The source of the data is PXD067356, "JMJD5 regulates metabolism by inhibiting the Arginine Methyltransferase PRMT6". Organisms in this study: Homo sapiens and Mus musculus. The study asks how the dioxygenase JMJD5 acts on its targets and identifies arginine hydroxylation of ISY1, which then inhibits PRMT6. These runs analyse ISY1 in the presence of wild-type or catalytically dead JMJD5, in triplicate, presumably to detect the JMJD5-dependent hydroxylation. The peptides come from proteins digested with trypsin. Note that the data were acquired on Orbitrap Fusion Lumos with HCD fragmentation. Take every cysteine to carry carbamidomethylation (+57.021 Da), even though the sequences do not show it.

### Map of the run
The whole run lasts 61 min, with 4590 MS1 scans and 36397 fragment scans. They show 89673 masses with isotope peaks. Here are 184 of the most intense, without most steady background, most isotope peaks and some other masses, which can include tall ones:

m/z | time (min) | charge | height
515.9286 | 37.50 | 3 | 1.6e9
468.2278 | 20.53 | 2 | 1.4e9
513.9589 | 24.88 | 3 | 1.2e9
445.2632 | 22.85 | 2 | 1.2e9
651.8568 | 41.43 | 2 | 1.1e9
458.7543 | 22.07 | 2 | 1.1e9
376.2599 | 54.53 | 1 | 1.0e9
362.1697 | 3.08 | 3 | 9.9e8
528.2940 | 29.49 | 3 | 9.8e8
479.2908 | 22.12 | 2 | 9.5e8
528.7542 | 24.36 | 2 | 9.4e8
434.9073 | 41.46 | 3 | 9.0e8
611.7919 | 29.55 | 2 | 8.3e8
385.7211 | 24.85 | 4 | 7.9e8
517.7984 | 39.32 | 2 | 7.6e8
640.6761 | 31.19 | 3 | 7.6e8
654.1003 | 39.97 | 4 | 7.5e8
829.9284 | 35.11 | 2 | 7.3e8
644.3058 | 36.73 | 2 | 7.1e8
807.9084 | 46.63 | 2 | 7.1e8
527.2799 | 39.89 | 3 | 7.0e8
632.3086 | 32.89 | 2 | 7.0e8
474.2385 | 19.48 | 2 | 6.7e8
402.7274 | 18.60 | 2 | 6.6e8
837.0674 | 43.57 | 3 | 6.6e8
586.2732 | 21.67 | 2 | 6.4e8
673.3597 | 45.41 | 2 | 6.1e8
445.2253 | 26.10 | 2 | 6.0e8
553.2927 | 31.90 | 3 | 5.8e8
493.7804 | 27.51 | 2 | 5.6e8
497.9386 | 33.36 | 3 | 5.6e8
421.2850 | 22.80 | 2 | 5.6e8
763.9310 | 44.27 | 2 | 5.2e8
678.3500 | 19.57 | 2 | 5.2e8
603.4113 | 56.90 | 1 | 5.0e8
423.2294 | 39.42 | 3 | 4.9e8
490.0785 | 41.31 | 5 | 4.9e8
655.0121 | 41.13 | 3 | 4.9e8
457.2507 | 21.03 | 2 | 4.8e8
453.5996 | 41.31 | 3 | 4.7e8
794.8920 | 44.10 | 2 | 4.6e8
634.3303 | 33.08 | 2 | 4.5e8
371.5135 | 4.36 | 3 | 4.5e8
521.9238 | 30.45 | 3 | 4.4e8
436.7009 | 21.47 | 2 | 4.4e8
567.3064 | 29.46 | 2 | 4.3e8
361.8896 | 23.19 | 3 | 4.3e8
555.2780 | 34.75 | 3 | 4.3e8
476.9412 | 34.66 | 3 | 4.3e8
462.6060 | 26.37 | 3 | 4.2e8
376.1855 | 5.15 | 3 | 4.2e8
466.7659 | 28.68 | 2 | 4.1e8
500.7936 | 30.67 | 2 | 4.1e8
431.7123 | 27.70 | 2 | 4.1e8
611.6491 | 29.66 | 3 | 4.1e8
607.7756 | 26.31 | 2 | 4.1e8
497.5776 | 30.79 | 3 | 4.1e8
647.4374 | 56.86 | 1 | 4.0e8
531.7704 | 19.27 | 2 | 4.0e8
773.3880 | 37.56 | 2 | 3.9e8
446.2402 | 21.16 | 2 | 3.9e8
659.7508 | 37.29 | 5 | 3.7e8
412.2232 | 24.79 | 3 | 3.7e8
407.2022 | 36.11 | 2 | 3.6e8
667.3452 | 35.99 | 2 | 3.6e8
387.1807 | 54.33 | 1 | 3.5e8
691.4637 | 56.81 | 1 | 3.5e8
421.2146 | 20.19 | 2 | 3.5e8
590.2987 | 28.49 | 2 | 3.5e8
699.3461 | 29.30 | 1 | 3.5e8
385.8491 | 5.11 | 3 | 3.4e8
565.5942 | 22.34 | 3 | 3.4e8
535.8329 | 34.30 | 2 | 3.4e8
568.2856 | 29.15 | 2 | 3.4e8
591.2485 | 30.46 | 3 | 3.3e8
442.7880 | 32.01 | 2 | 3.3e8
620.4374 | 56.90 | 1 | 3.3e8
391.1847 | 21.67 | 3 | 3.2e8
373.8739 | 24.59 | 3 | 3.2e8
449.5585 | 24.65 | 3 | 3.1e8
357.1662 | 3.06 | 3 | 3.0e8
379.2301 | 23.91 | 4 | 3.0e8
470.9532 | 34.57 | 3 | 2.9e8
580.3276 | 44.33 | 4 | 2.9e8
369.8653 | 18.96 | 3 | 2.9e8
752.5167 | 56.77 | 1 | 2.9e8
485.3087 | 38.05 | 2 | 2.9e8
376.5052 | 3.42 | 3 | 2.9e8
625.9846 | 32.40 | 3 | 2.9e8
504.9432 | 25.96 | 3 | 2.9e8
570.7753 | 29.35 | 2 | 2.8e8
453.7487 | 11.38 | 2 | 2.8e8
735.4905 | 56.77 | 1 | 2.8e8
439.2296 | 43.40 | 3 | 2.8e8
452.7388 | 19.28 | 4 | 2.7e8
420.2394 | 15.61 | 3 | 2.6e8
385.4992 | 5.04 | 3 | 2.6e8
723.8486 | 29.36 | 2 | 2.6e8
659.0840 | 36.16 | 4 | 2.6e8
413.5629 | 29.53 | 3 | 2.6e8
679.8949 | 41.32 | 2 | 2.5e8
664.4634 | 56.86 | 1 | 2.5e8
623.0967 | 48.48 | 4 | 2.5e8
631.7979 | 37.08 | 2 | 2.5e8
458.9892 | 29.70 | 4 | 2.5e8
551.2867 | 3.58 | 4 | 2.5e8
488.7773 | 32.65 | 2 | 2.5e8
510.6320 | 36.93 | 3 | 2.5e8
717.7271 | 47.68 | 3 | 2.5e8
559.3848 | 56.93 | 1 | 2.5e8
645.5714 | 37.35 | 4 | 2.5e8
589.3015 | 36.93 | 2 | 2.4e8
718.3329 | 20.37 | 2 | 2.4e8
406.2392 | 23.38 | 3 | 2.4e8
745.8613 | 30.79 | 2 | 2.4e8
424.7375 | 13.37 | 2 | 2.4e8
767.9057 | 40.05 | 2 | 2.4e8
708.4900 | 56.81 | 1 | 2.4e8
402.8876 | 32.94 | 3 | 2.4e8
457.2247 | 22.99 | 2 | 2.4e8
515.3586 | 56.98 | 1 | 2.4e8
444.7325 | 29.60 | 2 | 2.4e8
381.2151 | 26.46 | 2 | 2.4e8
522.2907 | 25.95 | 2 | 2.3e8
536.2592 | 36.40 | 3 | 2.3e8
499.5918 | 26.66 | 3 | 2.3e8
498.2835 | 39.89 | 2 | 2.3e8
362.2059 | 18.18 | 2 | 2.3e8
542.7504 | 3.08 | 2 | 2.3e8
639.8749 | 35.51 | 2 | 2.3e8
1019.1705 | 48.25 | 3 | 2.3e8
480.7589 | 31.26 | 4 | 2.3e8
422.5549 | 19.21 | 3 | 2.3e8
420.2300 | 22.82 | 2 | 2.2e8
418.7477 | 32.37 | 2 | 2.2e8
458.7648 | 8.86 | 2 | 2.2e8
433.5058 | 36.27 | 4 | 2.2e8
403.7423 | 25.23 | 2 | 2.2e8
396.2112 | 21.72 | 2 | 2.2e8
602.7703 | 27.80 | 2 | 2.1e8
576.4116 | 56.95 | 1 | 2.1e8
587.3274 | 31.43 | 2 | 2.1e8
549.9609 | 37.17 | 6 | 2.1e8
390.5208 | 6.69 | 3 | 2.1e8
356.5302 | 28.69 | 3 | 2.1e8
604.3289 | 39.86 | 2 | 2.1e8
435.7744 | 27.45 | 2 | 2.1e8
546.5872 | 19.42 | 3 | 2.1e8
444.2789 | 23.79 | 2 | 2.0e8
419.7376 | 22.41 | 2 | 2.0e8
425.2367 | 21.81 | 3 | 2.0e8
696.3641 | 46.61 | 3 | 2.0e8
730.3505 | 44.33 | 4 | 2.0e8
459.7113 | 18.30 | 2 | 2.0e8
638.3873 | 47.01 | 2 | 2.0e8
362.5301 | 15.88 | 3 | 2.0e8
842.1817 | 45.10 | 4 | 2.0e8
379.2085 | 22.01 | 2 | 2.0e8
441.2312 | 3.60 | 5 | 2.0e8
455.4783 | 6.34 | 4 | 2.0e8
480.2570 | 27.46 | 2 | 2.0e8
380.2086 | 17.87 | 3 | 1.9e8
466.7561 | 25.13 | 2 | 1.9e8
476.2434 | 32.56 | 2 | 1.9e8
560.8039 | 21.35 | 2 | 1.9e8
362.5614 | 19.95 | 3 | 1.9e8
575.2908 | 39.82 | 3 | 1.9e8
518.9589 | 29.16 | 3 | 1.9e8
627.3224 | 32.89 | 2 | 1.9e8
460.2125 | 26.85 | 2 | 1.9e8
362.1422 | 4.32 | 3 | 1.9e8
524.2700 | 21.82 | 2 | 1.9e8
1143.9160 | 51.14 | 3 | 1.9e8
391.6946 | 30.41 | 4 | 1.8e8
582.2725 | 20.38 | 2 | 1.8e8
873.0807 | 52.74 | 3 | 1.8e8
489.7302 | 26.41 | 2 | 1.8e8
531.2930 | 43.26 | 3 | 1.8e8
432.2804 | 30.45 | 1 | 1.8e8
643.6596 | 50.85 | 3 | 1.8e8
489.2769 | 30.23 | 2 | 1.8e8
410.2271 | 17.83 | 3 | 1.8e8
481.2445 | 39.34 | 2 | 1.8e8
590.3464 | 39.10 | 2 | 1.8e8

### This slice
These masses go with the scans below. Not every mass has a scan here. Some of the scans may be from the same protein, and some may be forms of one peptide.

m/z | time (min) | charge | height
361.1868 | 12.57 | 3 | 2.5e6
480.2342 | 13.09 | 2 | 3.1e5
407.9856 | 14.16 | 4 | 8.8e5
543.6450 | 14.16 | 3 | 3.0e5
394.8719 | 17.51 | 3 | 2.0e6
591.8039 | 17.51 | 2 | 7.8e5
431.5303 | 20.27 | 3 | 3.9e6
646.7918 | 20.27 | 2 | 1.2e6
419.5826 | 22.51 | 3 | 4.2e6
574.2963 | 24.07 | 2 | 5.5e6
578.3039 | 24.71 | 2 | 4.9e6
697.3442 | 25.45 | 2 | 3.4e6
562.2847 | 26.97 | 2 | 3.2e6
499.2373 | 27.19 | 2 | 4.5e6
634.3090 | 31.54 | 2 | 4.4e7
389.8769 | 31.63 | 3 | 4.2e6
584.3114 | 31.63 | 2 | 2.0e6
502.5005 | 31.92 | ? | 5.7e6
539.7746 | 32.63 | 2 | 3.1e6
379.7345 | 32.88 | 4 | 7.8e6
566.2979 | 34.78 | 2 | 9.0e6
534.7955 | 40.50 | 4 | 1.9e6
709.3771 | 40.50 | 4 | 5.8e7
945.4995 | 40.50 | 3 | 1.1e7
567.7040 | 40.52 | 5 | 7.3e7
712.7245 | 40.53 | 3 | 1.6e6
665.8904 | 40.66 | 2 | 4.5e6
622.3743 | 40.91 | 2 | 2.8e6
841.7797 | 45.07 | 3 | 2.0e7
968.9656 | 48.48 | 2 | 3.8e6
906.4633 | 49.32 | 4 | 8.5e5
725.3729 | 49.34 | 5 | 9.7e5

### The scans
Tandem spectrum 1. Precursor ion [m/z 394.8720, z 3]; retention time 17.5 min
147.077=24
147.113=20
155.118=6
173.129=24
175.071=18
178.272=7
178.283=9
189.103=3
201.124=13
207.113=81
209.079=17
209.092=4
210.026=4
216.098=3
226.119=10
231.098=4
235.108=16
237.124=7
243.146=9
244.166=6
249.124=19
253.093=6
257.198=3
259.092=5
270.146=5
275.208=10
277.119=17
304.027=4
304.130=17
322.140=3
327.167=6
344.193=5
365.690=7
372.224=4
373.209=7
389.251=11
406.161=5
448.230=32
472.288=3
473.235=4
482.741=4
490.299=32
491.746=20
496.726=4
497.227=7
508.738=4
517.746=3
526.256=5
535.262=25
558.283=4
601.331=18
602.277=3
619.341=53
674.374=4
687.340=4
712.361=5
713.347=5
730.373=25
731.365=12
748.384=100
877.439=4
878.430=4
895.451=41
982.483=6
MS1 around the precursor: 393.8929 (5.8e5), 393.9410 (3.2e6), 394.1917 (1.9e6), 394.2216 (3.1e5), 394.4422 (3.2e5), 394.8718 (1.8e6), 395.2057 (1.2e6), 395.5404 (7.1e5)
Assigned peaks:
mz,ion
147.113,y1+ +K
275.208,y2+ +K
389.251,y3+ +N
490.299,y4+ +T
619.341,y5+ +E
748.384,y6+ +E
895.451,y7+ +F
448.230,y7++
982.483,y8+ +S
491.746,y8++
535.262,y9++ +S
201.124,b2+ +LS
257.198,y2-H2O+
372.224,y3-NH3+
472.288,y4-H2O+
601.331,y5-H2O+
730.373,y6-H2O+
731.365,y6-NH3+
365.690,y6-H2O++
877.439,y7-H2O+
878.430,y7-NH3+
482.741,y8-H2O++
526.256,y9-H2O++
270.146,b3-H2O+
173.129,a2+
147.077,int(SS-CO)
175.071,int(SS)
207.113,int(SF-CO)
216.098,int(TN)
231.098,int(ET)
235.108,int(SF)
243.146,int(NK)
249.124,int(FE-CO)
259.092,int(EE)
277.119,int(FE)
304.130,int(SSF-H2O)
322.140,int(SSF)
344.193,int(TNK)
406.161,int(FEE)
473.235,int(ETNK)
Peptide matches:
1) LSSFEETNKK | 99%

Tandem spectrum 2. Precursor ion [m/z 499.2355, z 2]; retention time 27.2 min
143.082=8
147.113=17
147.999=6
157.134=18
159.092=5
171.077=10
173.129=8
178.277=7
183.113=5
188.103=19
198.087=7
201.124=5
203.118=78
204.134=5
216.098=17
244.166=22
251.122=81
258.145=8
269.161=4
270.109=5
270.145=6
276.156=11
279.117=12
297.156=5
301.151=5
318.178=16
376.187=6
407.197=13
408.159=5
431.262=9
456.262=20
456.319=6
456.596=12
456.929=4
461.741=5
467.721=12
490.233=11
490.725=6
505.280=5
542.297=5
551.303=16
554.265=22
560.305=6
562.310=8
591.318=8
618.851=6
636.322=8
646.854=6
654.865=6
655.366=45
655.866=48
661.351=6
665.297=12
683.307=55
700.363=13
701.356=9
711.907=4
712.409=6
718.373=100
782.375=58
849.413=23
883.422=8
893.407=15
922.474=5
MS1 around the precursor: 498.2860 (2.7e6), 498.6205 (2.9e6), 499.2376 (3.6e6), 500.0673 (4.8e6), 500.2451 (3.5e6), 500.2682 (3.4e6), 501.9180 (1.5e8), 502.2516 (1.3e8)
Assigned peaks:
mz,ion
147.113,y1+ +K
276.156,y2+ +E
407.197,y3+ +M
554.265,y4+ +F
683.307,y5+ +E
782.375,y6+ +V
883.422,y7+ +T
216.098,b2+ +NT
258.145,y2-H2O+
665.297,y5-H2O+
198.087,b2-H2O+
297.156,b3-H2O+
188.103,a2+
490.233,p-H2O++
490.725,p-NH3++
376.187,int(VEF)
408.159,int(EFM)
Peptide matches:
1) NTVEFMEK | 99%

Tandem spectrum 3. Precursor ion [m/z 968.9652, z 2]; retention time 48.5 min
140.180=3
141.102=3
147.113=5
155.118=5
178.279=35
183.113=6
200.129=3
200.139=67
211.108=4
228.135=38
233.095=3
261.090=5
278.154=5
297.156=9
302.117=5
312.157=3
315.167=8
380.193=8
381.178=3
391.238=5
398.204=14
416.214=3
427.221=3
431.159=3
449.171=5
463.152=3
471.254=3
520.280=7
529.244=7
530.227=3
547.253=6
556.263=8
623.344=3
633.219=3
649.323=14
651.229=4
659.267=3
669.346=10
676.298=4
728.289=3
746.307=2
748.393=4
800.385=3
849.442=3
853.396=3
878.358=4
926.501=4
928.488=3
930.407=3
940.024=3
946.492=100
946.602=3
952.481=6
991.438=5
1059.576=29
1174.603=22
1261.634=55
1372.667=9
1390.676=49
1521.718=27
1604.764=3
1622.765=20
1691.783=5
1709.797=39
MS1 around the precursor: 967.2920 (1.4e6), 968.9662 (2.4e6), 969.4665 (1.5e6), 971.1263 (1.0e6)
Assigned peaks:
mz,ion
147.113,y1+ +K
278.154,y2+ +M
391.238,y3+ +L
520.280,y4+ +E
649.323,y5+ +E
748.393,y6+ +V
849.442,y7+ +T
946.492,y8+ +P
1059.576,y9+ +L
1174.603,y10+ +D
1261.634,y11+ +S
1390.676,y12+ +E
1521.718,y13+ +M
1622.765,y14+ +T
1709.797,y15+ +S
228.135,b2+ +NI
315.167,b3+ +S
416.214,b4+ +T
547.253,b5+ +M
676.298,b6+ +E
878.358,b8+ +SD
991.438,b9+ +L
928.488,y8-H2O+
1372.667,y12-H2O+
1604.764,y14-H2O+
1691.783,y15-H2O+
211.108,b2-NH3+
297.156,b3-H2O+
398.204,b4-H2O+
529.244,b5-H2O+
530.227,b5-NH3+
659.267,b6-NH3+
746.307,b7-NH3+
200.139,a2+
233.095,int(TM)
261.090,int(ME)
427.221,int(DLPT)
449.171,int(STME)
463.152,int(MESD)
556.263,int(PTVEE)
669.346,int(PTVEEL)
Peptide matches:
1) NISTMESDLPTVEELMK | 99%

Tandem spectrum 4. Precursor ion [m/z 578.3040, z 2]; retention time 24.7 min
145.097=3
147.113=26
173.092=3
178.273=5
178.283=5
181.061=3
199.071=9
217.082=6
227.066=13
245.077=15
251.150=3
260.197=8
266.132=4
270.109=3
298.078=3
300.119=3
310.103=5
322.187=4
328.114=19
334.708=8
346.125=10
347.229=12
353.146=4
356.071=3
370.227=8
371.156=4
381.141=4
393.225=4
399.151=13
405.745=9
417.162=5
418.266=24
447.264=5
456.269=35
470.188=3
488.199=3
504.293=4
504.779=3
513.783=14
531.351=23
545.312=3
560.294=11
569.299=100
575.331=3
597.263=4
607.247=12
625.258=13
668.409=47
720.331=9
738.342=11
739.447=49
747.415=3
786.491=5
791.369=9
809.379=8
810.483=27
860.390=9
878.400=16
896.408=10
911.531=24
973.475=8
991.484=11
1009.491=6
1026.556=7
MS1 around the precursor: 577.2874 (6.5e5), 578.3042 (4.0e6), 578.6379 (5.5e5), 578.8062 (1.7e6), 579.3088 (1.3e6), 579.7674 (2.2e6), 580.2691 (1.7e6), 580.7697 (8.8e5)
Assigned peaks:
mz,ion
147.113,y1+ +K
260.197,y2+ +L
347.229,y3+ +S
418.266,y4+ +A
531.351,y5+ +I
668.409,y6+ +H
334.708,y6++
739.447,y7+ +A
370.227,y7++
810.483,y8+ +A
405.745,y8++
911.531,y9+ +T
456.269,y9++
1026.556,y10+ +D
513.783,y10++
245.077,b2+ +ED
346.125,b3+ +T
417.162,b4+ +A
488.199,b5+ +A
625.258,b6+ +H
738.342,b7+ +I
809.379,b8+ +A
896.408,b9+ +S
1009.491,b10+ +L
447.264,y9-H2O++
504.779,y10-H2O++
227.066,b2-H2O+
328.114,b3-H2O+
399.151,b4-H2O+
470.188,b5-H2O+
607.247,b6-H2O+
720.331,b7-H2O+
791.369,b8-H2O+
878.400,b9-H2O+
991.484,b10-H2O+
217.082,a2+
597.263,a6+
569.299,p-H2O++
145.097,int(TA-CO)
173.092,int(TA)
251.150,int(HI)
322.187,int(AHI)
393.225,int(AAHI)
Peptide matches:
1) EDTAAHIASLK | 99%

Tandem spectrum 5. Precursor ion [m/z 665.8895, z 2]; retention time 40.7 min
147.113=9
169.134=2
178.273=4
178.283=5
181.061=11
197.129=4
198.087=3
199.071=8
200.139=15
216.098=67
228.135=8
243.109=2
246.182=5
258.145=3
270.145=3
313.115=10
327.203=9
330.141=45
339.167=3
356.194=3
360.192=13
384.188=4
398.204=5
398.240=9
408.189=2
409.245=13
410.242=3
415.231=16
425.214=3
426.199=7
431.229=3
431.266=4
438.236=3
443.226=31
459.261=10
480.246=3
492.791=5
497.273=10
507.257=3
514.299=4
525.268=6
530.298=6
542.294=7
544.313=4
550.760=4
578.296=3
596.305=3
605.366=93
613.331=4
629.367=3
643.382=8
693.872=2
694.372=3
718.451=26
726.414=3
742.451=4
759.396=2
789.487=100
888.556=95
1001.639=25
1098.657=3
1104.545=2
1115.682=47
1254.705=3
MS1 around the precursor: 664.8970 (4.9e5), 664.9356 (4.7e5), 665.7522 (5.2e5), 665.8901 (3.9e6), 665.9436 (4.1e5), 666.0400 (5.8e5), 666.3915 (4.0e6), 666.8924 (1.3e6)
Assigned peaks:
mz,ion
147.113,y1+ +K
246.182,y2+ +V
409.245,y3+ +Y
605.366,y5+ +PV
718.451,y6+ +I
789.487,y7+ +A
888.556,y8+ +V
1001.639,y9+ +L
1115.682,y10+ +N
216.098,b2+ +SQ
330.141,b3+ +N
443.226,b4+ +L
542.294,b5+ +V
613.331,b6+ +A
726.414,b7+ +I
1098.657,y10-NH3+
198.087,b2-H2O+
199.071,b2-NH3+
313.115,b3-NH3+
425.214,b4-H2O+
426.199,b4-NH3+
525.268,b5-NH3+
596.305,b6-NH3+
415.231,a4+
514.299,a5+
169.134,int(PV-CO)
197.129,int(PV)
200.139,int(NL-CO)
228.135,int(NL)
243.109,int(QN)
327.203,int(NLV)
356.194,int(QNL)
360.192,int(PVY)
398.240,int(NLVA)
459.261,int(PVYV)
Peptide matches:
1) SQNLVAIPVYVK | 99%

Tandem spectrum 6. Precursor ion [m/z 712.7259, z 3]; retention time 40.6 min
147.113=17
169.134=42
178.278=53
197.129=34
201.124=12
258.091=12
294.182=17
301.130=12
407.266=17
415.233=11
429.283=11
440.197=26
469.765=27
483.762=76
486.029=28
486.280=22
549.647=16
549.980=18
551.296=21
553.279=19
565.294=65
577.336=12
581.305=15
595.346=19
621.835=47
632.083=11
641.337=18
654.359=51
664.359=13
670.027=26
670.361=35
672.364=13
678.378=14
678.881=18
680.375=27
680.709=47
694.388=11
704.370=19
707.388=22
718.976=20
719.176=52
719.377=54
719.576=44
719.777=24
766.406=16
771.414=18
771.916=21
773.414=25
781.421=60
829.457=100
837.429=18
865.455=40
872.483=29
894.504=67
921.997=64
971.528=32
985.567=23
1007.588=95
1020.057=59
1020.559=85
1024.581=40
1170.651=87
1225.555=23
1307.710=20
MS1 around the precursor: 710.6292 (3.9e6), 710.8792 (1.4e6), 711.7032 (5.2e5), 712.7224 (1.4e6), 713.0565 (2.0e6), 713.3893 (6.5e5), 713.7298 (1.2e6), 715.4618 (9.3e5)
Assigned peaks:
mz,ion
147.113,y1+ +K
581.305,y4+ +YRD
694.388,y5+ +I
781.421,y6+ +S
894.504,y7+ +I
1007.588,y8+ +L
1170.651,y9+ +Y
1307.710,y10+ +H
654.359,y10++
771.414,y12++ +PH
865.455,y14++ +ST
921.997,y15++ +I
971.528,y16++ +V
1020.057,y17++ +P
680.375,y17+++
294.182,b3+ +PPV
407.266,b4+ +I
595.346,b6+ +ST
829.457,b8+ +PH
415.233,b8++
483.762,b9++ +H
565.294,b10++ +Y
621.835,b11++ +L
678.378,b12++ +I
577.336,b6-H2O+
169.134,int(PV-CO)
197.129,int(PV)
201.124,int(IS)
301.130,int(HY)
678.881,b12++ iso1
680.709,y17+++ iso1
771.916,y12++ iso1
1020.559,y17++ iso1
Peptide matches:
1) PPVISTPHHYLISIYRDK | 99%

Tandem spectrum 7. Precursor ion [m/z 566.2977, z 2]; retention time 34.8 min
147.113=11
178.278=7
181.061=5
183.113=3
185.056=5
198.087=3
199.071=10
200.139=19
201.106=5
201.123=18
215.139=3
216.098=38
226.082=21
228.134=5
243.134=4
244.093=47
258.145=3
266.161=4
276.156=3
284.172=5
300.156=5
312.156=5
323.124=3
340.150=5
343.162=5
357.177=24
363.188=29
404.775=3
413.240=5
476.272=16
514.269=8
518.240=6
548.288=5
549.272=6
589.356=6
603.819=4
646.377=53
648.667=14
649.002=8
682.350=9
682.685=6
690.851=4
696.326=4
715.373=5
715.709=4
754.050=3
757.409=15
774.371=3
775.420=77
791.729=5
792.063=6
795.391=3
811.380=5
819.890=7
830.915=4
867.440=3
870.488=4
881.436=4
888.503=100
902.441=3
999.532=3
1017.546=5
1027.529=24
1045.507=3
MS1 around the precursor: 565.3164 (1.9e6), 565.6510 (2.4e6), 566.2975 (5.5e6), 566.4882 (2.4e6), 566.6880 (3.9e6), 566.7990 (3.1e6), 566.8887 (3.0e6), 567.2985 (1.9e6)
Assigned peaks:
mz,ion
147.113,y1+ +K
276.156,y2+ +E
363.188,y3+ +S
476.272,y4+ +I
589.356,y5+ +L
646.377,y6+ +G
775.420,y7+ +E
888.503,y8+ +L
1017.546,y9+ +E
244.093,b2+ +NE
357.177,b3+ +L
258.145,y2-H2O+
757.409,y7-H2O+
870.488,y8-H2O+
999.532,y9-H2O+
226.082,b2-H2O+
340.150,b3-NH3+
216.098,a2+
183.113,int(IS-H2O)
201.123,int(IS)
215.139,int(EL-CO)
243.134,int(EL)
300.156,int(LEG)
413.240,int(LEGL)
Peptide matches:
1) NELEGLISEK | 99%

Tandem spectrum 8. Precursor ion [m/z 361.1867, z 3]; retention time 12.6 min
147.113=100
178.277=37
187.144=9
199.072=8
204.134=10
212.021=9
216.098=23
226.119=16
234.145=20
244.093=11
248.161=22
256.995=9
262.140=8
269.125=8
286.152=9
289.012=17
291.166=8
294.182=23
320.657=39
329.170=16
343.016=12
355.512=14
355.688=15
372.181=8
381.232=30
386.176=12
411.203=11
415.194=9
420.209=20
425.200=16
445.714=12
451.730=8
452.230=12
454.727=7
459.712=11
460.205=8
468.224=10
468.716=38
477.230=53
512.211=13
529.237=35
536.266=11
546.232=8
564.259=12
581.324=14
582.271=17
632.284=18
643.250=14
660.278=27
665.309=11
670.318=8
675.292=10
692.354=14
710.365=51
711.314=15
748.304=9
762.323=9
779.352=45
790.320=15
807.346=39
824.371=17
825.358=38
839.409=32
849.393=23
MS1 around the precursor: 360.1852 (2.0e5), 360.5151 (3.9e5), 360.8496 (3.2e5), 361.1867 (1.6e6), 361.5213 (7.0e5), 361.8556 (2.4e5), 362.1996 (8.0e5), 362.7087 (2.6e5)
Assigned peaks:
mz,ion
147.113,y1+ +K
294.182,y2+ +F
581.324,y4+ +RM
291.166,y4++
710.365,y5+ +E
355.688,y5++
839.409,y6+ +E
420.209,y6++
477.230,y7++ +N
329.170,b5++
468.224,b7++ +MF
692.354,y5-H2O+
411.203,y6-H2O++
468.716,y7-NH3++
226.119,b2-NH3+
320.657,b5-NH3++
386.176,b6-NH3++
459.712,b7-NH3++
355.512,p-NH3+++
216.098,int(NE-CO)
244.093,int(NE)
286.152,int(ER)
415.194,int(EER)
529.237,int(NEER)
546.232,int(EERM)
564.259,int(ERMF)
Peptide matches:
1) KNEERMFK | 99%

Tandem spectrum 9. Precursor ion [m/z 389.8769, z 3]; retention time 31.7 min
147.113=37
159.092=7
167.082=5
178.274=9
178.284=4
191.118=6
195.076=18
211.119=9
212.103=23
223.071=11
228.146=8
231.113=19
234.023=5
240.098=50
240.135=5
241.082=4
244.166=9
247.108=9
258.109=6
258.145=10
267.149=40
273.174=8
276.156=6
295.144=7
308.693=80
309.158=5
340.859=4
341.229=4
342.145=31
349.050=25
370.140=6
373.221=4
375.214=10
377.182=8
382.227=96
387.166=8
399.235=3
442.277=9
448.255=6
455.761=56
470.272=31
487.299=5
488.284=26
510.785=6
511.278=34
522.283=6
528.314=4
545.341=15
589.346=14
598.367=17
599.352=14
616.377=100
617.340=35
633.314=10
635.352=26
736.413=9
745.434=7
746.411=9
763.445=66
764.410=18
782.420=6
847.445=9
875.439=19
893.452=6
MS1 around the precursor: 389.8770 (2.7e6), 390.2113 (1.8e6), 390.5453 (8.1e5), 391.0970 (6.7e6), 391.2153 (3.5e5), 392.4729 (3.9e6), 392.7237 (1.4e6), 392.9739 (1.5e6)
Assigned peaks:
mz,ion
147.113,y1+ +K
276.156,y2+ +E
545.341,y4+ +RL
273.174,y4++
616.377,y5+ +A
308.693,y5++
763.445,y6+ +F
382.227,y6++
455.761,y7++ +F
258.109,b2+ +EQ
258.145,y2-H2O+
528.314,y4-NH3+
598.367,y5-H2O+
599.352,y5-NH3+
745.434,y6-H2O+
373.221,y6-H2O++
510.785,y8-H2O++
511.278,y8-NH3++
240.098,b2-H2O+
241.082,b2-NH3+
387.166,b3-H2O+
875.439,b7-NH3+
377.182,a3+
228.146,int(AR)
267.149,int(FF-CO)
295.144,int(FF)
341.229,int(ARL)
375.214,int(FAR)
399.235,int(RLE)
470.272,int(ARLE)
522.283,int(FFAR)
Peptide matches:
1) EQFFARLEK | 99%

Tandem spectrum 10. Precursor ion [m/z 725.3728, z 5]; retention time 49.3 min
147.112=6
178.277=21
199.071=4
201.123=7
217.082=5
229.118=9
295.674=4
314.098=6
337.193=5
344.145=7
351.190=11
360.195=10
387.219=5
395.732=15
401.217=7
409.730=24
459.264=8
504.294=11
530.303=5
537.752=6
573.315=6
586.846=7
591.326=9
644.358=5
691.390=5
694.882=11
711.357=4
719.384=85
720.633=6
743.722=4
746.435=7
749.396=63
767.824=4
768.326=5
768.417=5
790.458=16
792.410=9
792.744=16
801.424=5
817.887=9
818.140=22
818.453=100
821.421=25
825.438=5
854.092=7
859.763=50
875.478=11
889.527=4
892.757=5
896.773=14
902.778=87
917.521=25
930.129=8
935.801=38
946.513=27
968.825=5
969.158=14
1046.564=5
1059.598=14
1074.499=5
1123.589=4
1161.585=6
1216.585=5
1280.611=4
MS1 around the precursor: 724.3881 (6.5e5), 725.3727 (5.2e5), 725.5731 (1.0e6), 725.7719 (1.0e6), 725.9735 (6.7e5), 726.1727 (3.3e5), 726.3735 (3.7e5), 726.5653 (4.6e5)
Assigned peaks:
mz,ion
147.112,y1+ +K
746.435,y6+
875.478,y7+ +E
946.513,y8+ +A
1059.598,y9+ +L
530.303,y9++
586.846,y10++ +L
644.358,y11++ +D
694.882,y12++ +T
768.417,y13++ +F
825.438,y14++ +N
1123.589,y19++
749.396,y19+++
792.410,y20+++ +E
821.421,y21+++ +S
859.763,y22+++ +D
902.778,y23+++ +E
935.801,y24+++ +V
968.825,y25+++ +V
504.294,b4+
591.326,b5+ +S
719.384,b6+ +Q
360.195,b6++
818.453,b7+ +V
409.730,b7++
917.521,b8+ +V
459.264,b8++
1046.564,b9+ +E
1161.585,b10+ +D
573.315,b5-H2O+
351.190,b6-H2O++
801.424,b7-NH3+
401.217,b7-NH3++
691.390,a6+
790.458,a7+
889.527,a8+
199.071,int(SE-H2O)
201.123,int(LS)
217.082,int(SE)
229.118,int(VE)
344.145,int(VED)
711.357,int(PTRNQN)
792.744,y20+++ iso1
969.158,y25+++ iso1
Peptide matches:
1) SRFLSQVVEDSEPTRNQNFTDLLAELRMAQK | 99%

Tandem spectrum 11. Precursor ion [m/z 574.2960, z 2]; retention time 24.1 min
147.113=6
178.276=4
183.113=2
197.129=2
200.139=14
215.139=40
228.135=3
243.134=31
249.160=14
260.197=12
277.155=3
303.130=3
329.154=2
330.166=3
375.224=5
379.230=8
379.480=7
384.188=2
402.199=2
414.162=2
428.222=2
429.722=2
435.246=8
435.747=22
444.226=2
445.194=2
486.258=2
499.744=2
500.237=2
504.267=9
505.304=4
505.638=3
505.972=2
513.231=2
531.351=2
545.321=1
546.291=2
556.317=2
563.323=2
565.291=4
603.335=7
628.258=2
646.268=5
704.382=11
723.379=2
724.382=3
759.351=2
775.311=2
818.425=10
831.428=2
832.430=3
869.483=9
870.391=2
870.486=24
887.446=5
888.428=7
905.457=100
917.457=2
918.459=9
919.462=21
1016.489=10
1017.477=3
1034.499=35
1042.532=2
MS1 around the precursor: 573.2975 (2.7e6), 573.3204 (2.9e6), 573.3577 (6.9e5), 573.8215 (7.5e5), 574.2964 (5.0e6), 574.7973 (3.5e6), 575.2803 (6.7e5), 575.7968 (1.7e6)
Assigned peaks:
mz,ion
147.113,y1+ +K
260.197,y2+ +I
375.224,y3+ +D
504.267,y4+ +E
603.335,y5+ +V
704.382,y6+ +T
818.425,y7+ +N
905.457,y8+ +S
1034.499,y9+ +E
243.134,b2+ +IE
330.166,b3+ +S
486.258,y4-H2O+
887.446,y8-H2O+
888.428,y8-NH3+
444.226,y8-H2O++
1016.489,y9-H2O+
1017.477,y9-NH3+
870.391,b8-H2O+
215.139,a2+
565.291,p-H2O++
303.130,int(SNT)
402.199,int(SNTV)
445.194,int(TVED)
Peptide matches:
1) IESNTVEDIK | 99%

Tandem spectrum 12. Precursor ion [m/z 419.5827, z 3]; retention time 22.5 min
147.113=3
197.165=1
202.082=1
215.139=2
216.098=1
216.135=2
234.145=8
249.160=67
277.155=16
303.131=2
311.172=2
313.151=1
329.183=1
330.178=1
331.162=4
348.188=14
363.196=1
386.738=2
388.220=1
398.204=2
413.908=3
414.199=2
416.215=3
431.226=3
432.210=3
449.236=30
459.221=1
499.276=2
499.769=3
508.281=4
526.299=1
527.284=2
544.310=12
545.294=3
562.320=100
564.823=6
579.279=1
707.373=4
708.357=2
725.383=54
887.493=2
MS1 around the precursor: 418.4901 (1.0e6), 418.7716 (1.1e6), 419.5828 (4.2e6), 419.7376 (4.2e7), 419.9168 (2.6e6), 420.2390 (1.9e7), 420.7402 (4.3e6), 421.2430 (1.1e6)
Assigned peaks:
mz,ion
147.113,y1+ +K
386.738,y6++
887.493,y7+ +D
508.281,y8++ +Q
564.823,y9++ +I
499.276,y8-H2O++
499.769,y8-NH3++
413.908,p-NH3+++
Peptide matches:
1) KIQDLERQVK | 90%

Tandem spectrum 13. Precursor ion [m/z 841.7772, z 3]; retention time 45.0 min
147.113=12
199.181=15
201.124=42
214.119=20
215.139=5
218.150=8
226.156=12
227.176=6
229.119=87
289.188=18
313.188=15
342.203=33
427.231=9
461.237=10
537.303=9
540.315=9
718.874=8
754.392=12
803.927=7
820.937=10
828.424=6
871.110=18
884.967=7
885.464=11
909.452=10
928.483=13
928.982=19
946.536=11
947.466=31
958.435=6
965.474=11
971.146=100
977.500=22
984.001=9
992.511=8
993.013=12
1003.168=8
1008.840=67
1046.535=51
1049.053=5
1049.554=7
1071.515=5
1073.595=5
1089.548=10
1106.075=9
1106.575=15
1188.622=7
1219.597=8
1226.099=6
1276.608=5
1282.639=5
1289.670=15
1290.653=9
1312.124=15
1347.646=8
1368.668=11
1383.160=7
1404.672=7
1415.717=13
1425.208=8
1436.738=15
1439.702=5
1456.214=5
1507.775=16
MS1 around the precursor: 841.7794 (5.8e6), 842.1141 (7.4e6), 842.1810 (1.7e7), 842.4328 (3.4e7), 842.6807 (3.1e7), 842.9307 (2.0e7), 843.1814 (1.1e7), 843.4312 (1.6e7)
Assigned peaks:
mz,ion
147.113,y1+ +K
946.536,y8+
1415.717,y12+
820.937,y14++ +PK
884.967,y16++ +GA
928.483,y17++ +S
992.511,y18++ +Q
1049.053,y19++ +L
1106.075,y20++ +N
214.119,b2+ +(carb)-GL
313.188,b3+ +V
427.231,b4+ +N
540.315,b5+ +L
984.001,y18-NH3++
928.982,b18-H2O++
1106.575,b21-H2O++
885.464,y16++ iso1
993.013,y18++ iso1
1049.554,y19++ iso1
Peptide matches:
1) (carb)-GLVNLQSGAPKPEENPSLNIQFK | 35%

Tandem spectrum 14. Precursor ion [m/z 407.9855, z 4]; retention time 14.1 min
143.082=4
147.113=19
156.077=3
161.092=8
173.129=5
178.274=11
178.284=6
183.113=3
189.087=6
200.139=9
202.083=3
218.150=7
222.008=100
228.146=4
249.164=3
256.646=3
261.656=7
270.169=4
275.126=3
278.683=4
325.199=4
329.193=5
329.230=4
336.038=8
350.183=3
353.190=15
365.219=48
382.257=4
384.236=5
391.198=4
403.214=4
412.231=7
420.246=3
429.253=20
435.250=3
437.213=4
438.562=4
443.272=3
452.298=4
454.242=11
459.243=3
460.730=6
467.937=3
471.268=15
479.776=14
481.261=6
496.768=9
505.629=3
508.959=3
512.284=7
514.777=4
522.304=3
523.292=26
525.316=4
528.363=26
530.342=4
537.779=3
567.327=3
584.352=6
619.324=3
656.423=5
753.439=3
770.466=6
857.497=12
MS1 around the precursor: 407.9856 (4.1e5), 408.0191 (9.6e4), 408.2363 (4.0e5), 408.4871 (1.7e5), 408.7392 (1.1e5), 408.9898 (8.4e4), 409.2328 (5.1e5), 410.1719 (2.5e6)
Assigned peaks:
mz,ion
147.113,y1+ +K
528.363,y4+ +PRK
656.423,y5+ +Q
770.466,y6+ +N
857.497,y7+ +S
429.253,y7++
479.776,y8++ +T
523.292,y9++ +S
467.937,y12+++ +RSI
505.629,y13+++ +L
384.236,b3+ +NLR
471.268,b4+ +S
584.352,b5+ +I
753.439,y6-NH3+
420.246,y7-H2O++
514.777,y9-NH3++
454.242,b4-NH3+
567.327,b5-NH3+
200.139,a2+
443.272,a4+
382.257,int(PRK)
Peptide matches:
1) NLRSISTSNQPRKK | 99%

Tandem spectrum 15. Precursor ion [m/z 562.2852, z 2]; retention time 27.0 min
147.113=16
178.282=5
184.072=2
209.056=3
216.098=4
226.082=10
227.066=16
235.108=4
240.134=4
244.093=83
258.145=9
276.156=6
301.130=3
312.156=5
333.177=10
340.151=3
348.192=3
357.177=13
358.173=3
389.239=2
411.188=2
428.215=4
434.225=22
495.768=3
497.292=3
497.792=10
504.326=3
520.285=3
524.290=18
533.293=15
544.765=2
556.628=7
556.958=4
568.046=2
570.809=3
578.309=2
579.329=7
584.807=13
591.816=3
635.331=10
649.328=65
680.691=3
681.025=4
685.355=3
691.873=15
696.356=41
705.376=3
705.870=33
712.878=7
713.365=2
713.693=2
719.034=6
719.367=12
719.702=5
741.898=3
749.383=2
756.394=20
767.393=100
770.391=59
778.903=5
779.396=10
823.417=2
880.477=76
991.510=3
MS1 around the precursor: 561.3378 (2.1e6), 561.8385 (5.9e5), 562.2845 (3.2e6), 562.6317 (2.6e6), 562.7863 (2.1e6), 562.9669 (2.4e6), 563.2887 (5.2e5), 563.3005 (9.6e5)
Assigned peaks:
mz,ion
147.113,y1+ +K
276.156,y2+ +E
333.177,y3+ +G
434.225,y4+ +T
533.293,y5+ +V
696.356,y6+ +Y
767.393,y7+ +A
880.477,y8+ +I
244.093,b2+ +DQ
357.177,b3+ +I
428.215,b4+ +A
258.145,y2-H2O+
749.383,y7-H2O+
991.510,y9-NH3+
495.768,y9-H2O++
226.082,b2-H2O+
227.066,b2-NH3+
340.151,b3-NH3+
411.188,b4-NH3+
216.098,a2+
235.108,int(AY)
348.192,int(IAY)
Peptide matches:
1) DQIAYVTGEK | 99%

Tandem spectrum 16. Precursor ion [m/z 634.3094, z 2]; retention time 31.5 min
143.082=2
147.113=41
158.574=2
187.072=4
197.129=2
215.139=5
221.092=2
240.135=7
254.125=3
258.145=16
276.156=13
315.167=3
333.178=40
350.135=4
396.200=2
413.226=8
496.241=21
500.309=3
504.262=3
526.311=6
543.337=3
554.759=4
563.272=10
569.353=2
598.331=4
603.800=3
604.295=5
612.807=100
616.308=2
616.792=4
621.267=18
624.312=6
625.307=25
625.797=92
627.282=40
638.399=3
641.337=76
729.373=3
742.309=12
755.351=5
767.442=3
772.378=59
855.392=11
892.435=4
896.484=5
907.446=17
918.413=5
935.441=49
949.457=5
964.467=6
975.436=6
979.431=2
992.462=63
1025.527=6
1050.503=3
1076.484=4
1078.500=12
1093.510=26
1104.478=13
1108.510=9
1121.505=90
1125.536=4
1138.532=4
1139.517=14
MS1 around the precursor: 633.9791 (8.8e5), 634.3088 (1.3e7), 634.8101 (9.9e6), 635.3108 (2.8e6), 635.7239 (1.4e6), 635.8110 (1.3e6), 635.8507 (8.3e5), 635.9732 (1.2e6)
Assigned peaks:
mz,ion
147.113,y1+ +K
276.156,y2+ +E
333.178,y3+ +G
496.241,y4+ +Y
627.282,y5+ +M
742.309,y6+ +D
855.392,y7+ +L
1125.536,y9+ +NR
563.272,y9++
143.082,b1+ +(carb)-V
413.226,b3+ +NR
526.311,b4+ +L
641.337,b5+ +D
772.378,b6+ +M
935.441,b7+ +Y
992.462,b8+ +G
1121.505,b9+ +E
258.145,y2-H2O+
315.167,y3-H2O+
1108.510,y9-NH3+
554.759,y9-NH3++
396.200,b3-NH3+
624.312,b5-NH3+
755.351,b6-NH3+
918.413,b7-NH3+
975.436,b8-NH3+
1104.478,b9-NH3+
907.446,a7+
964.467,a8+
1093.510,a9+
625.307,p-H2O++
625.797,p-NH3++
187.072,int(GE)
221.092,int(YG)
350.135,int(YGE)
Peptide matches:
1) (carb)-VNRLDMYGEK | 90%

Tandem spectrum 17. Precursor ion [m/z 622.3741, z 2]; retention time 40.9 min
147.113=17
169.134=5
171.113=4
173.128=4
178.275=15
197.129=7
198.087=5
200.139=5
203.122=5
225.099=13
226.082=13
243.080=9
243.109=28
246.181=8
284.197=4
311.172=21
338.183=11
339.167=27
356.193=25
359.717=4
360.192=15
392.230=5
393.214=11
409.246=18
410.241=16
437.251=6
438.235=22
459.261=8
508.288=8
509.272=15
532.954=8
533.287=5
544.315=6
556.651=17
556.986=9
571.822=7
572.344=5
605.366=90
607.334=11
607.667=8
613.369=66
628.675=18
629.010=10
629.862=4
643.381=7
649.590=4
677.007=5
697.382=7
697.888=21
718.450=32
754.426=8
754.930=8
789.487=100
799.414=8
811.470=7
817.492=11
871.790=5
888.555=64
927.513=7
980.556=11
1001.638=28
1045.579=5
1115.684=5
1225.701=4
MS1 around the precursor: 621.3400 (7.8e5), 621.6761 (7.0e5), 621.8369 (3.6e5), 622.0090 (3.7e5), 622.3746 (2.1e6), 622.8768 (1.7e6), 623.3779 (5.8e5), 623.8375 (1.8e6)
Against scan 5, this peptide measures about 87.03 Da lighter. Shared peaks include scan 5's y2+, y3+, y5+, y6+, y7+, y8+, y9+ and y10+. Shifted by that mass: that scan's b3+ to 243.109 (b2+ here), b4+ to 356.193 (b3+ here).
Assigned peaks:
mz,ion
147.113,y1+ +K
246.181,y2+ +V
409.246,y3+ +Y
605.366,y5+ +PV
718.450,y6+ +I
789.487,y7+ +A
888.555,y8+ +V
1001.638,y9+ +L
1115.684,y10+ +N
243.109,b2+ +QN
356.193,b3+ +L
225.099,b2-H2O+
226.082,b2-NH3+
338.183,b3-H2O+
339.167,b3-NH3+
437.251,b4-H2O+
438.235,b4-NH3+
508.288,b5-H2O+
509.272,b5-NH3+
817.492,b8-H2O+
980.556,b9-H2O+
613.369,p-H2O++
169.134,int(PV-CO)
171.113,int(VA)
197.129,int(PV)
284.197,int(LVA)
360.192,int(PVY)
459.261,int(PVYV)
Peptide matches:
1) QNLVAIPVYVK | 99%

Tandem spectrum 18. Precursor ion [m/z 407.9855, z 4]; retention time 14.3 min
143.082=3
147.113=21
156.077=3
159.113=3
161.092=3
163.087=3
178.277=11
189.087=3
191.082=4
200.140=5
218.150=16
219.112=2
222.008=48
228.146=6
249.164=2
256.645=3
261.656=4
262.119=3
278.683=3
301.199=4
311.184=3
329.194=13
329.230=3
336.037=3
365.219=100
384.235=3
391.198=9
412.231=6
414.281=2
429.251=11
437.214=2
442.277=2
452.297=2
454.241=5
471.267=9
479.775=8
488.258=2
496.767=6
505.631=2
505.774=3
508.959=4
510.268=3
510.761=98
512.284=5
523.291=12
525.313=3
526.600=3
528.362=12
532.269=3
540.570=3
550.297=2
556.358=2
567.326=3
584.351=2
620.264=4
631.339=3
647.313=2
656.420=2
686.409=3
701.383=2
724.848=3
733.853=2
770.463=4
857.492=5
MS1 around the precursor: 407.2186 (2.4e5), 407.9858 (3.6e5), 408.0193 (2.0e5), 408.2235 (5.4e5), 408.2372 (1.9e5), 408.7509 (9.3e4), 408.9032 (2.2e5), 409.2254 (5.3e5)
The same precursor as scan 14 and at about the same time. Recurring here: scan 14's y4+, y5+, y6+, y7+, y7++, y8++, y9++ and y13+++.
Assigned peaks:
mz,ion
147.113,y1+ +K
528.362,y4+ +PRK
656.420,y5+ +Q
770.463,y6+ +N
857.492,y7+ +S
429.251,y7++
479.775,y8++ +T
523.291,y9++ +S
505.631,y13+++
384.235,b3+ +NLR
471.267,b4+ +S
584.351,b5+ +I
414.281,y3-NH3+
454.241,b4-NH3+
567.326,b5-NH3+
200.140,a2+
556.358,a5+
Peptide matches:
1) NLRSISTSNQPRKK | 99%

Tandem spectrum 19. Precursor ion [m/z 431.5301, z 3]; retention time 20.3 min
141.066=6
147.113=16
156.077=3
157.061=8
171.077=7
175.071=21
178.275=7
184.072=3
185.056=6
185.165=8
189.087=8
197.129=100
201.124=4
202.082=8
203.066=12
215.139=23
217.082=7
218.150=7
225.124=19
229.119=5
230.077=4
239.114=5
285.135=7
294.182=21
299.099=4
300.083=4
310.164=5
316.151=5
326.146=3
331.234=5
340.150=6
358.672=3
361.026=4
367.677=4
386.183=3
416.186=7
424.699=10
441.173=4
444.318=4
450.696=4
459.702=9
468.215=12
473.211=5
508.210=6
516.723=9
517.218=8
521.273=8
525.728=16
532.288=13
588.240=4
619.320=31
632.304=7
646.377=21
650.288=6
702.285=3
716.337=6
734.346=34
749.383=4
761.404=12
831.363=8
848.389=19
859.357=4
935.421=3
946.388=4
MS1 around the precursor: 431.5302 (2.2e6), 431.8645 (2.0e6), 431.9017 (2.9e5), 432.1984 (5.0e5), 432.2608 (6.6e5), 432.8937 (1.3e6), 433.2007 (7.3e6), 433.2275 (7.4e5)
Assigned peaks:
mz,ion
147.113,y1+ +K
294.182,y2+ +F
532.288,y4+ +TH
619.320,y5+ +S
310.164,y5++
734.346,y6+ +D
367.677,y6++
848.389,y7+ +N
424.699,y7++
935.421,y8+ +S
468.215,y8++
525.728,y9++ +D
716.337,y6-H2O+
358.672,y6-H2O++
831.363,y7-NH3+
416.186,y7-NH3++
459.702,y8-NH3++
516.723,y9-H2O++
517.218,y9-NH3++
225.124,b2-H2O+
340.150,b3-H2O+
215.139,a2+
171.077,int(ST-H2O)
175.071,int(DS-CO)
184.072,int(SN-H2O)
185.056,int(DS-H2O)
189.087,int(ST)
201.124,int(LD-CO)
202.082,int(SN)
203.066,int(DS)
229.119,int(LD)
230.077,int(ND)
239.114,int(TH)
285.135,int(HF)
316.151,int(LDS)
326.146,int(STH)
386.183,int(THF)
441.173,int(DSTH)
473.211,int(STHF)
Peptide matches:
1) ELDSNDSTHFK | 99%

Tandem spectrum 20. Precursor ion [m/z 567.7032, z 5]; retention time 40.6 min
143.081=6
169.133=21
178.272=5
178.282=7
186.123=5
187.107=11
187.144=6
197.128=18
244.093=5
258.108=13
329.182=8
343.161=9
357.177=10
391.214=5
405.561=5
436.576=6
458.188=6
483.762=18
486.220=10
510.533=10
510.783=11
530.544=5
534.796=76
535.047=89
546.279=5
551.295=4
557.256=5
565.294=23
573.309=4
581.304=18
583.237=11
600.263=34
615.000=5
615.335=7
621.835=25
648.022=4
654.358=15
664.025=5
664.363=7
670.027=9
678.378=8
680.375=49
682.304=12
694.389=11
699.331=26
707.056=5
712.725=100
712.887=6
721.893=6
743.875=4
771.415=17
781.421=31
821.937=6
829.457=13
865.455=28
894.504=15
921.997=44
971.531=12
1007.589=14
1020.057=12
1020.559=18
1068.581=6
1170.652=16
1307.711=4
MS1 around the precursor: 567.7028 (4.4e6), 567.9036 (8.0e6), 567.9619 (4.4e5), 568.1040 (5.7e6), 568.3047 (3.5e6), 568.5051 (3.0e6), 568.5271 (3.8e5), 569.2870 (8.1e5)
Against scan 6, this peptide measures about 698.32 Da heavier. The two peak together, so the shorter may have broken off the longer in the ion source. Shared peaks include scan 6's y10+, y10++, y12++, y14++, y15++, y16++, y17++ and y17+++.
Assigned peaks:
mz,ion
581.304,y4+
694.389,y5+ +I
781.421,y6+ +S
391.214,y6++
894.504,y7+ +I
1007.589,y8+ +L
1170.652,y9+ +Y
1307.711,y10+ +H
654.358,y10++
436.576,y10+++
771.415,y12++ +PH
821.937,y13++ +T
865.455,y14++ +S
921.997,y15++ +I
615.000,y15+++
971.531,y16++ +V
648.022,y16+++
1020.057,y17++ +P
680.375,y17+++
1068.581,y18++ +P
712.725,y18+++
143.081,b2+ +AA
258.108,b3+ +D
357.177,b4+ +V
486.220,b5+ +E
600.263,b6+ +N
699.331,b7+ +V
583.237,b6-NH3+
682.304,b7-NH3+
329.182,a4+
169.133,int(VP-CO)
197.128,int(VP)
244.093,int(EN)
343.161,int(VEN)
458.188,int(DVEN)
615.335,y15+++ iso1
1020.559,y17++ iso1
Peptide matches:
1) AADVENVPPVISTPHHYLISIYRDK | 99%

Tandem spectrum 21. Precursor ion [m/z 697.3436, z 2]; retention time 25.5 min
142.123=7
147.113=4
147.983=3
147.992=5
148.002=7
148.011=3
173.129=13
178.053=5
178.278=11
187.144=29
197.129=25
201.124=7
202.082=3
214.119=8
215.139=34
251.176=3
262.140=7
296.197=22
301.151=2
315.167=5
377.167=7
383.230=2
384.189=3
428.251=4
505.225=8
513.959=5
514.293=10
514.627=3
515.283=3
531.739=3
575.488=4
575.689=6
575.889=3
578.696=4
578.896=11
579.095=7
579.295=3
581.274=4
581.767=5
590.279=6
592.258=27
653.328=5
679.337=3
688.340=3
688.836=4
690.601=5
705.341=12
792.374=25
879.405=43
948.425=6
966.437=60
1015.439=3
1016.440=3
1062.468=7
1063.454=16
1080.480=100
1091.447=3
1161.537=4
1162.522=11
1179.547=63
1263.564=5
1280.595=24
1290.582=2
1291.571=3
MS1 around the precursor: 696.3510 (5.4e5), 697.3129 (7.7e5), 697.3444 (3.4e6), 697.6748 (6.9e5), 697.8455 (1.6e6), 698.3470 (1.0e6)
Assigned peaks:
mz,ion
147.113,y1+ +K
262.140,y2+ +D
377.167,y3+ +D
505.225,y4+ +Q
592.258,y5+ +S
705.341,y6+ +L
792.374,y7+ +S
879.405,y8+ +S
966.437,y9+ +S
1080.480,y10+ +N
1179.547,y11+ +V
590.279,y11++
1280.595,y12+ +T
215.139,b2+ +IT
428.251,b4+ +VN
515.283,b5+ +S
948.425,y9-H2O+
1062.468,y10-H2O+
1063.454,y10-NH3+
531.739,y10-H2O++
1161.537,y11-H2O+
1162.522,y11-NH3+
581.274,y11-H2O++
581.767,y11-NH3++
1263.564,y12-NH3+
197.129,b2-H2O+
296.197,b3-H2O+
187.144,a2+
688.340,p-H2O++
688.836,p-NH3++
173.129,int(TV-CO)
201.124,int(TV)
202.082,int(NS)
214.119,int(VN)
301.151,int(VNS)
315.167,int(TVN)
Peptide matches:
1) ITVNSSSLSQDDK | 99%

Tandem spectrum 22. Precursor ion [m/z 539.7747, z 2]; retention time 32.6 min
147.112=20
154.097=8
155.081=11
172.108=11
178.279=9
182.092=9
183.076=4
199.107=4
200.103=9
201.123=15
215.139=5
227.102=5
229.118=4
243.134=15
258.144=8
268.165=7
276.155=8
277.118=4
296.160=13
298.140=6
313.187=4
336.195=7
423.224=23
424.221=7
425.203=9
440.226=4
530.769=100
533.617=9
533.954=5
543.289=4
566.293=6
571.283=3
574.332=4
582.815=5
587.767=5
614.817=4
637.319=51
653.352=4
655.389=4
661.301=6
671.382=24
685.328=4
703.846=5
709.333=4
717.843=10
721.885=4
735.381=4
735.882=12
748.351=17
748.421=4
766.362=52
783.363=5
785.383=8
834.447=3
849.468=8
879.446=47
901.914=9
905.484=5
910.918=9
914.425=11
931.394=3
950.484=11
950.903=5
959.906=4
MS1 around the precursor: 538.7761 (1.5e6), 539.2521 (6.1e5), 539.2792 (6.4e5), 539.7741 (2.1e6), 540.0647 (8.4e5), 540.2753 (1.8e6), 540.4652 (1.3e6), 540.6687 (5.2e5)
Assigned peaks:
mz,ion
147.112,y1+ +K
276.155,y2+ +E
423.224,y3+ +F
637.319,y5+ +VD
766.362,y6+ +E
879.446,y7+ +L
440.226,y7++
950.484,y8+ +A
200.103,b2+ +QA
313.187,b3+ +L
258.144,y2-H2O+
748.351,y6-H2O+
182.092,b2-H2O+
183.076,b2-NH3+
296.160,b3-NH3+
424.221,b4-H2O+
425.203,b4-NH3+
785.383,b7-H2O+
914.425,b8-H2O+
172.108,a2+
530.769,p-H2O++
201.123,int(EV-CO)
215.139,int(LE-CO)
229.118,int(EV)
243.134,int(LE)
277.118,int(FE)
Peptide matches:
1) QALEVDFEK | 99%

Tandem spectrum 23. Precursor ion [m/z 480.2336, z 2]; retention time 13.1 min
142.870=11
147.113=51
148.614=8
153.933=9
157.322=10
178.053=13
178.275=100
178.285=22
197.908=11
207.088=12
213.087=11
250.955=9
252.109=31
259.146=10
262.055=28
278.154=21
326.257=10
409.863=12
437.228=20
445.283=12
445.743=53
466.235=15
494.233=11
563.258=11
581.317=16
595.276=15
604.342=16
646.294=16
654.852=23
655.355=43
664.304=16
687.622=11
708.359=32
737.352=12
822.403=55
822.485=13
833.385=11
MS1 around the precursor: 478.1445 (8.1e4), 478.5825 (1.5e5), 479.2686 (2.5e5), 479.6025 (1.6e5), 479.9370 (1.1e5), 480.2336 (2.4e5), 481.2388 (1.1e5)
Assigned peaks:
mz,ion
147.113,y1+ +K
278.154,y2+ +M
466.235,y4+ +ST
595.276,y5+ +E
708.359,y6+ +L
822.403,y7+ +N
252.109,b2+ +HN
494.233,b4+ +LE
563.258,b5-H2O+
664.304,b6-H2O+
Peptide matches:
1) HNLESTMK | 99%

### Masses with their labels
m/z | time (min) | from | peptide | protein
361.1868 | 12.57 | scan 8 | KNEERMFK | CEP162
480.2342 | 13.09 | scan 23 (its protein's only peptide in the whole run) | HNLESTMK | DZIP3 (rests on one peptide)
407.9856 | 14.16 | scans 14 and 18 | NLRSISTSNQPRKK | CEP162
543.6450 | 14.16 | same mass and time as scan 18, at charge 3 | NLRSISTSNQPRKK | CEP162
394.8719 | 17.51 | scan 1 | LSSFEETNKK | CEP162
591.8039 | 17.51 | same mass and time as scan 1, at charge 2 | LSSFEETNKK | CEP162
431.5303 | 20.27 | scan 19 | ELDSNDSTHFK | CEP162
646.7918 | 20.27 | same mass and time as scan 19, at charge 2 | ELDSNDSTHFK | CEP162
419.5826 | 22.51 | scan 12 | KIQDLERQVK | CEP162
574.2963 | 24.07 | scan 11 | IESNTVEDIK | CEP162
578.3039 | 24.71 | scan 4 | EDTAAHIASLK | CEP162
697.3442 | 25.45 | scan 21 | ITVNSSSLSQDDK | CEP162
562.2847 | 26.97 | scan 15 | DQIAYVTGEK | CEP162
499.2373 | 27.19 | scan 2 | NTVEFMEK | CEP162
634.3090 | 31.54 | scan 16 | (carb)-VNRLDMYGEK | AP3M1 (or a close relative)
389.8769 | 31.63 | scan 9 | EQFFARLEK | CEP162
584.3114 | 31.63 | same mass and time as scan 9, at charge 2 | EQFFARLEK | CEP162
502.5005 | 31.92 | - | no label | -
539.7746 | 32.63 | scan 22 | QALEVDFEK | CEP162
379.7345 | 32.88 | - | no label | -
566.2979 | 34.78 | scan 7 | NELEGLISEK | CEP162
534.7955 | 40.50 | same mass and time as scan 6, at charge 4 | PPVISTPHHYLISIYRDK | AP3M1
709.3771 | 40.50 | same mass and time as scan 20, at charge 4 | AADVENVPPVISTPHHYLISIYRDK | AP3M1
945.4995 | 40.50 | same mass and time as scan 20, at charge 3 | AADVENVPPVISTPHHYLISIYRDK | AP3M1
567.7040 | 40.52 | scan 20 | AADVENVPPVISTPHHYLISIYRDK | AP3M1
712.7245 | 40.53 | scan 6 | PPVISTPHHYLISIYRDK | AP3M1
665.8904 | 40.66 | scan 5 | SQNLVAIPVYVK | AP3M1
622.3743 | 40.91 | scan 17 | QNLVAIPVYVK | AP3M1 (or a close relative)
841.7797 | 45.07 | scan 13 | (carb)-GLVNLQSGAPKPEENPSLNIQFK (only a guess) | AP3M1, if the peptide is right
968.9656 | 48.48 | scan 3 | NISTMESDLPTVEELMK | CEP162
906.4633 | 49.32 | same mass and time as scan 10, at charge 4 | SRFLSQVVEDSEPTRNQNFTDLLAELRMAQK | CEP162
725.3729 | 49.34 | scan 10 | SRFLSQVVEDSEPTRNQNFTDLLAELRMAQK | CEP162

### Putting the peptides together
- Scans 1, 2, 3, 4, 7, 8, 9, 10, 11, 12, 14, 15, 18, 19, 21 and 22: 15 peptides of Centrosomal protein of 162 kDa (CEP162, Q5TB80). These scans cover residues 132-140, 154-164, 311-320, 336-352, 452-464, 541-554, 676-685, 740-747, 766-796, 813-821, 831-840, 920-929, 960-967, 1181-1190 and 1213-1223 of its 1403 residues.
- Scans 5, 6, 16, 17 and 20: 5 peptides of AP-3 complex subunit mu-1 (AP3M1, Q9Y2T2). These scans cover residues 39-63, 266-277 and 389-398 of its 418 residues. 2 of the peptides could also come from a close relative. Scan 13 may belong here too.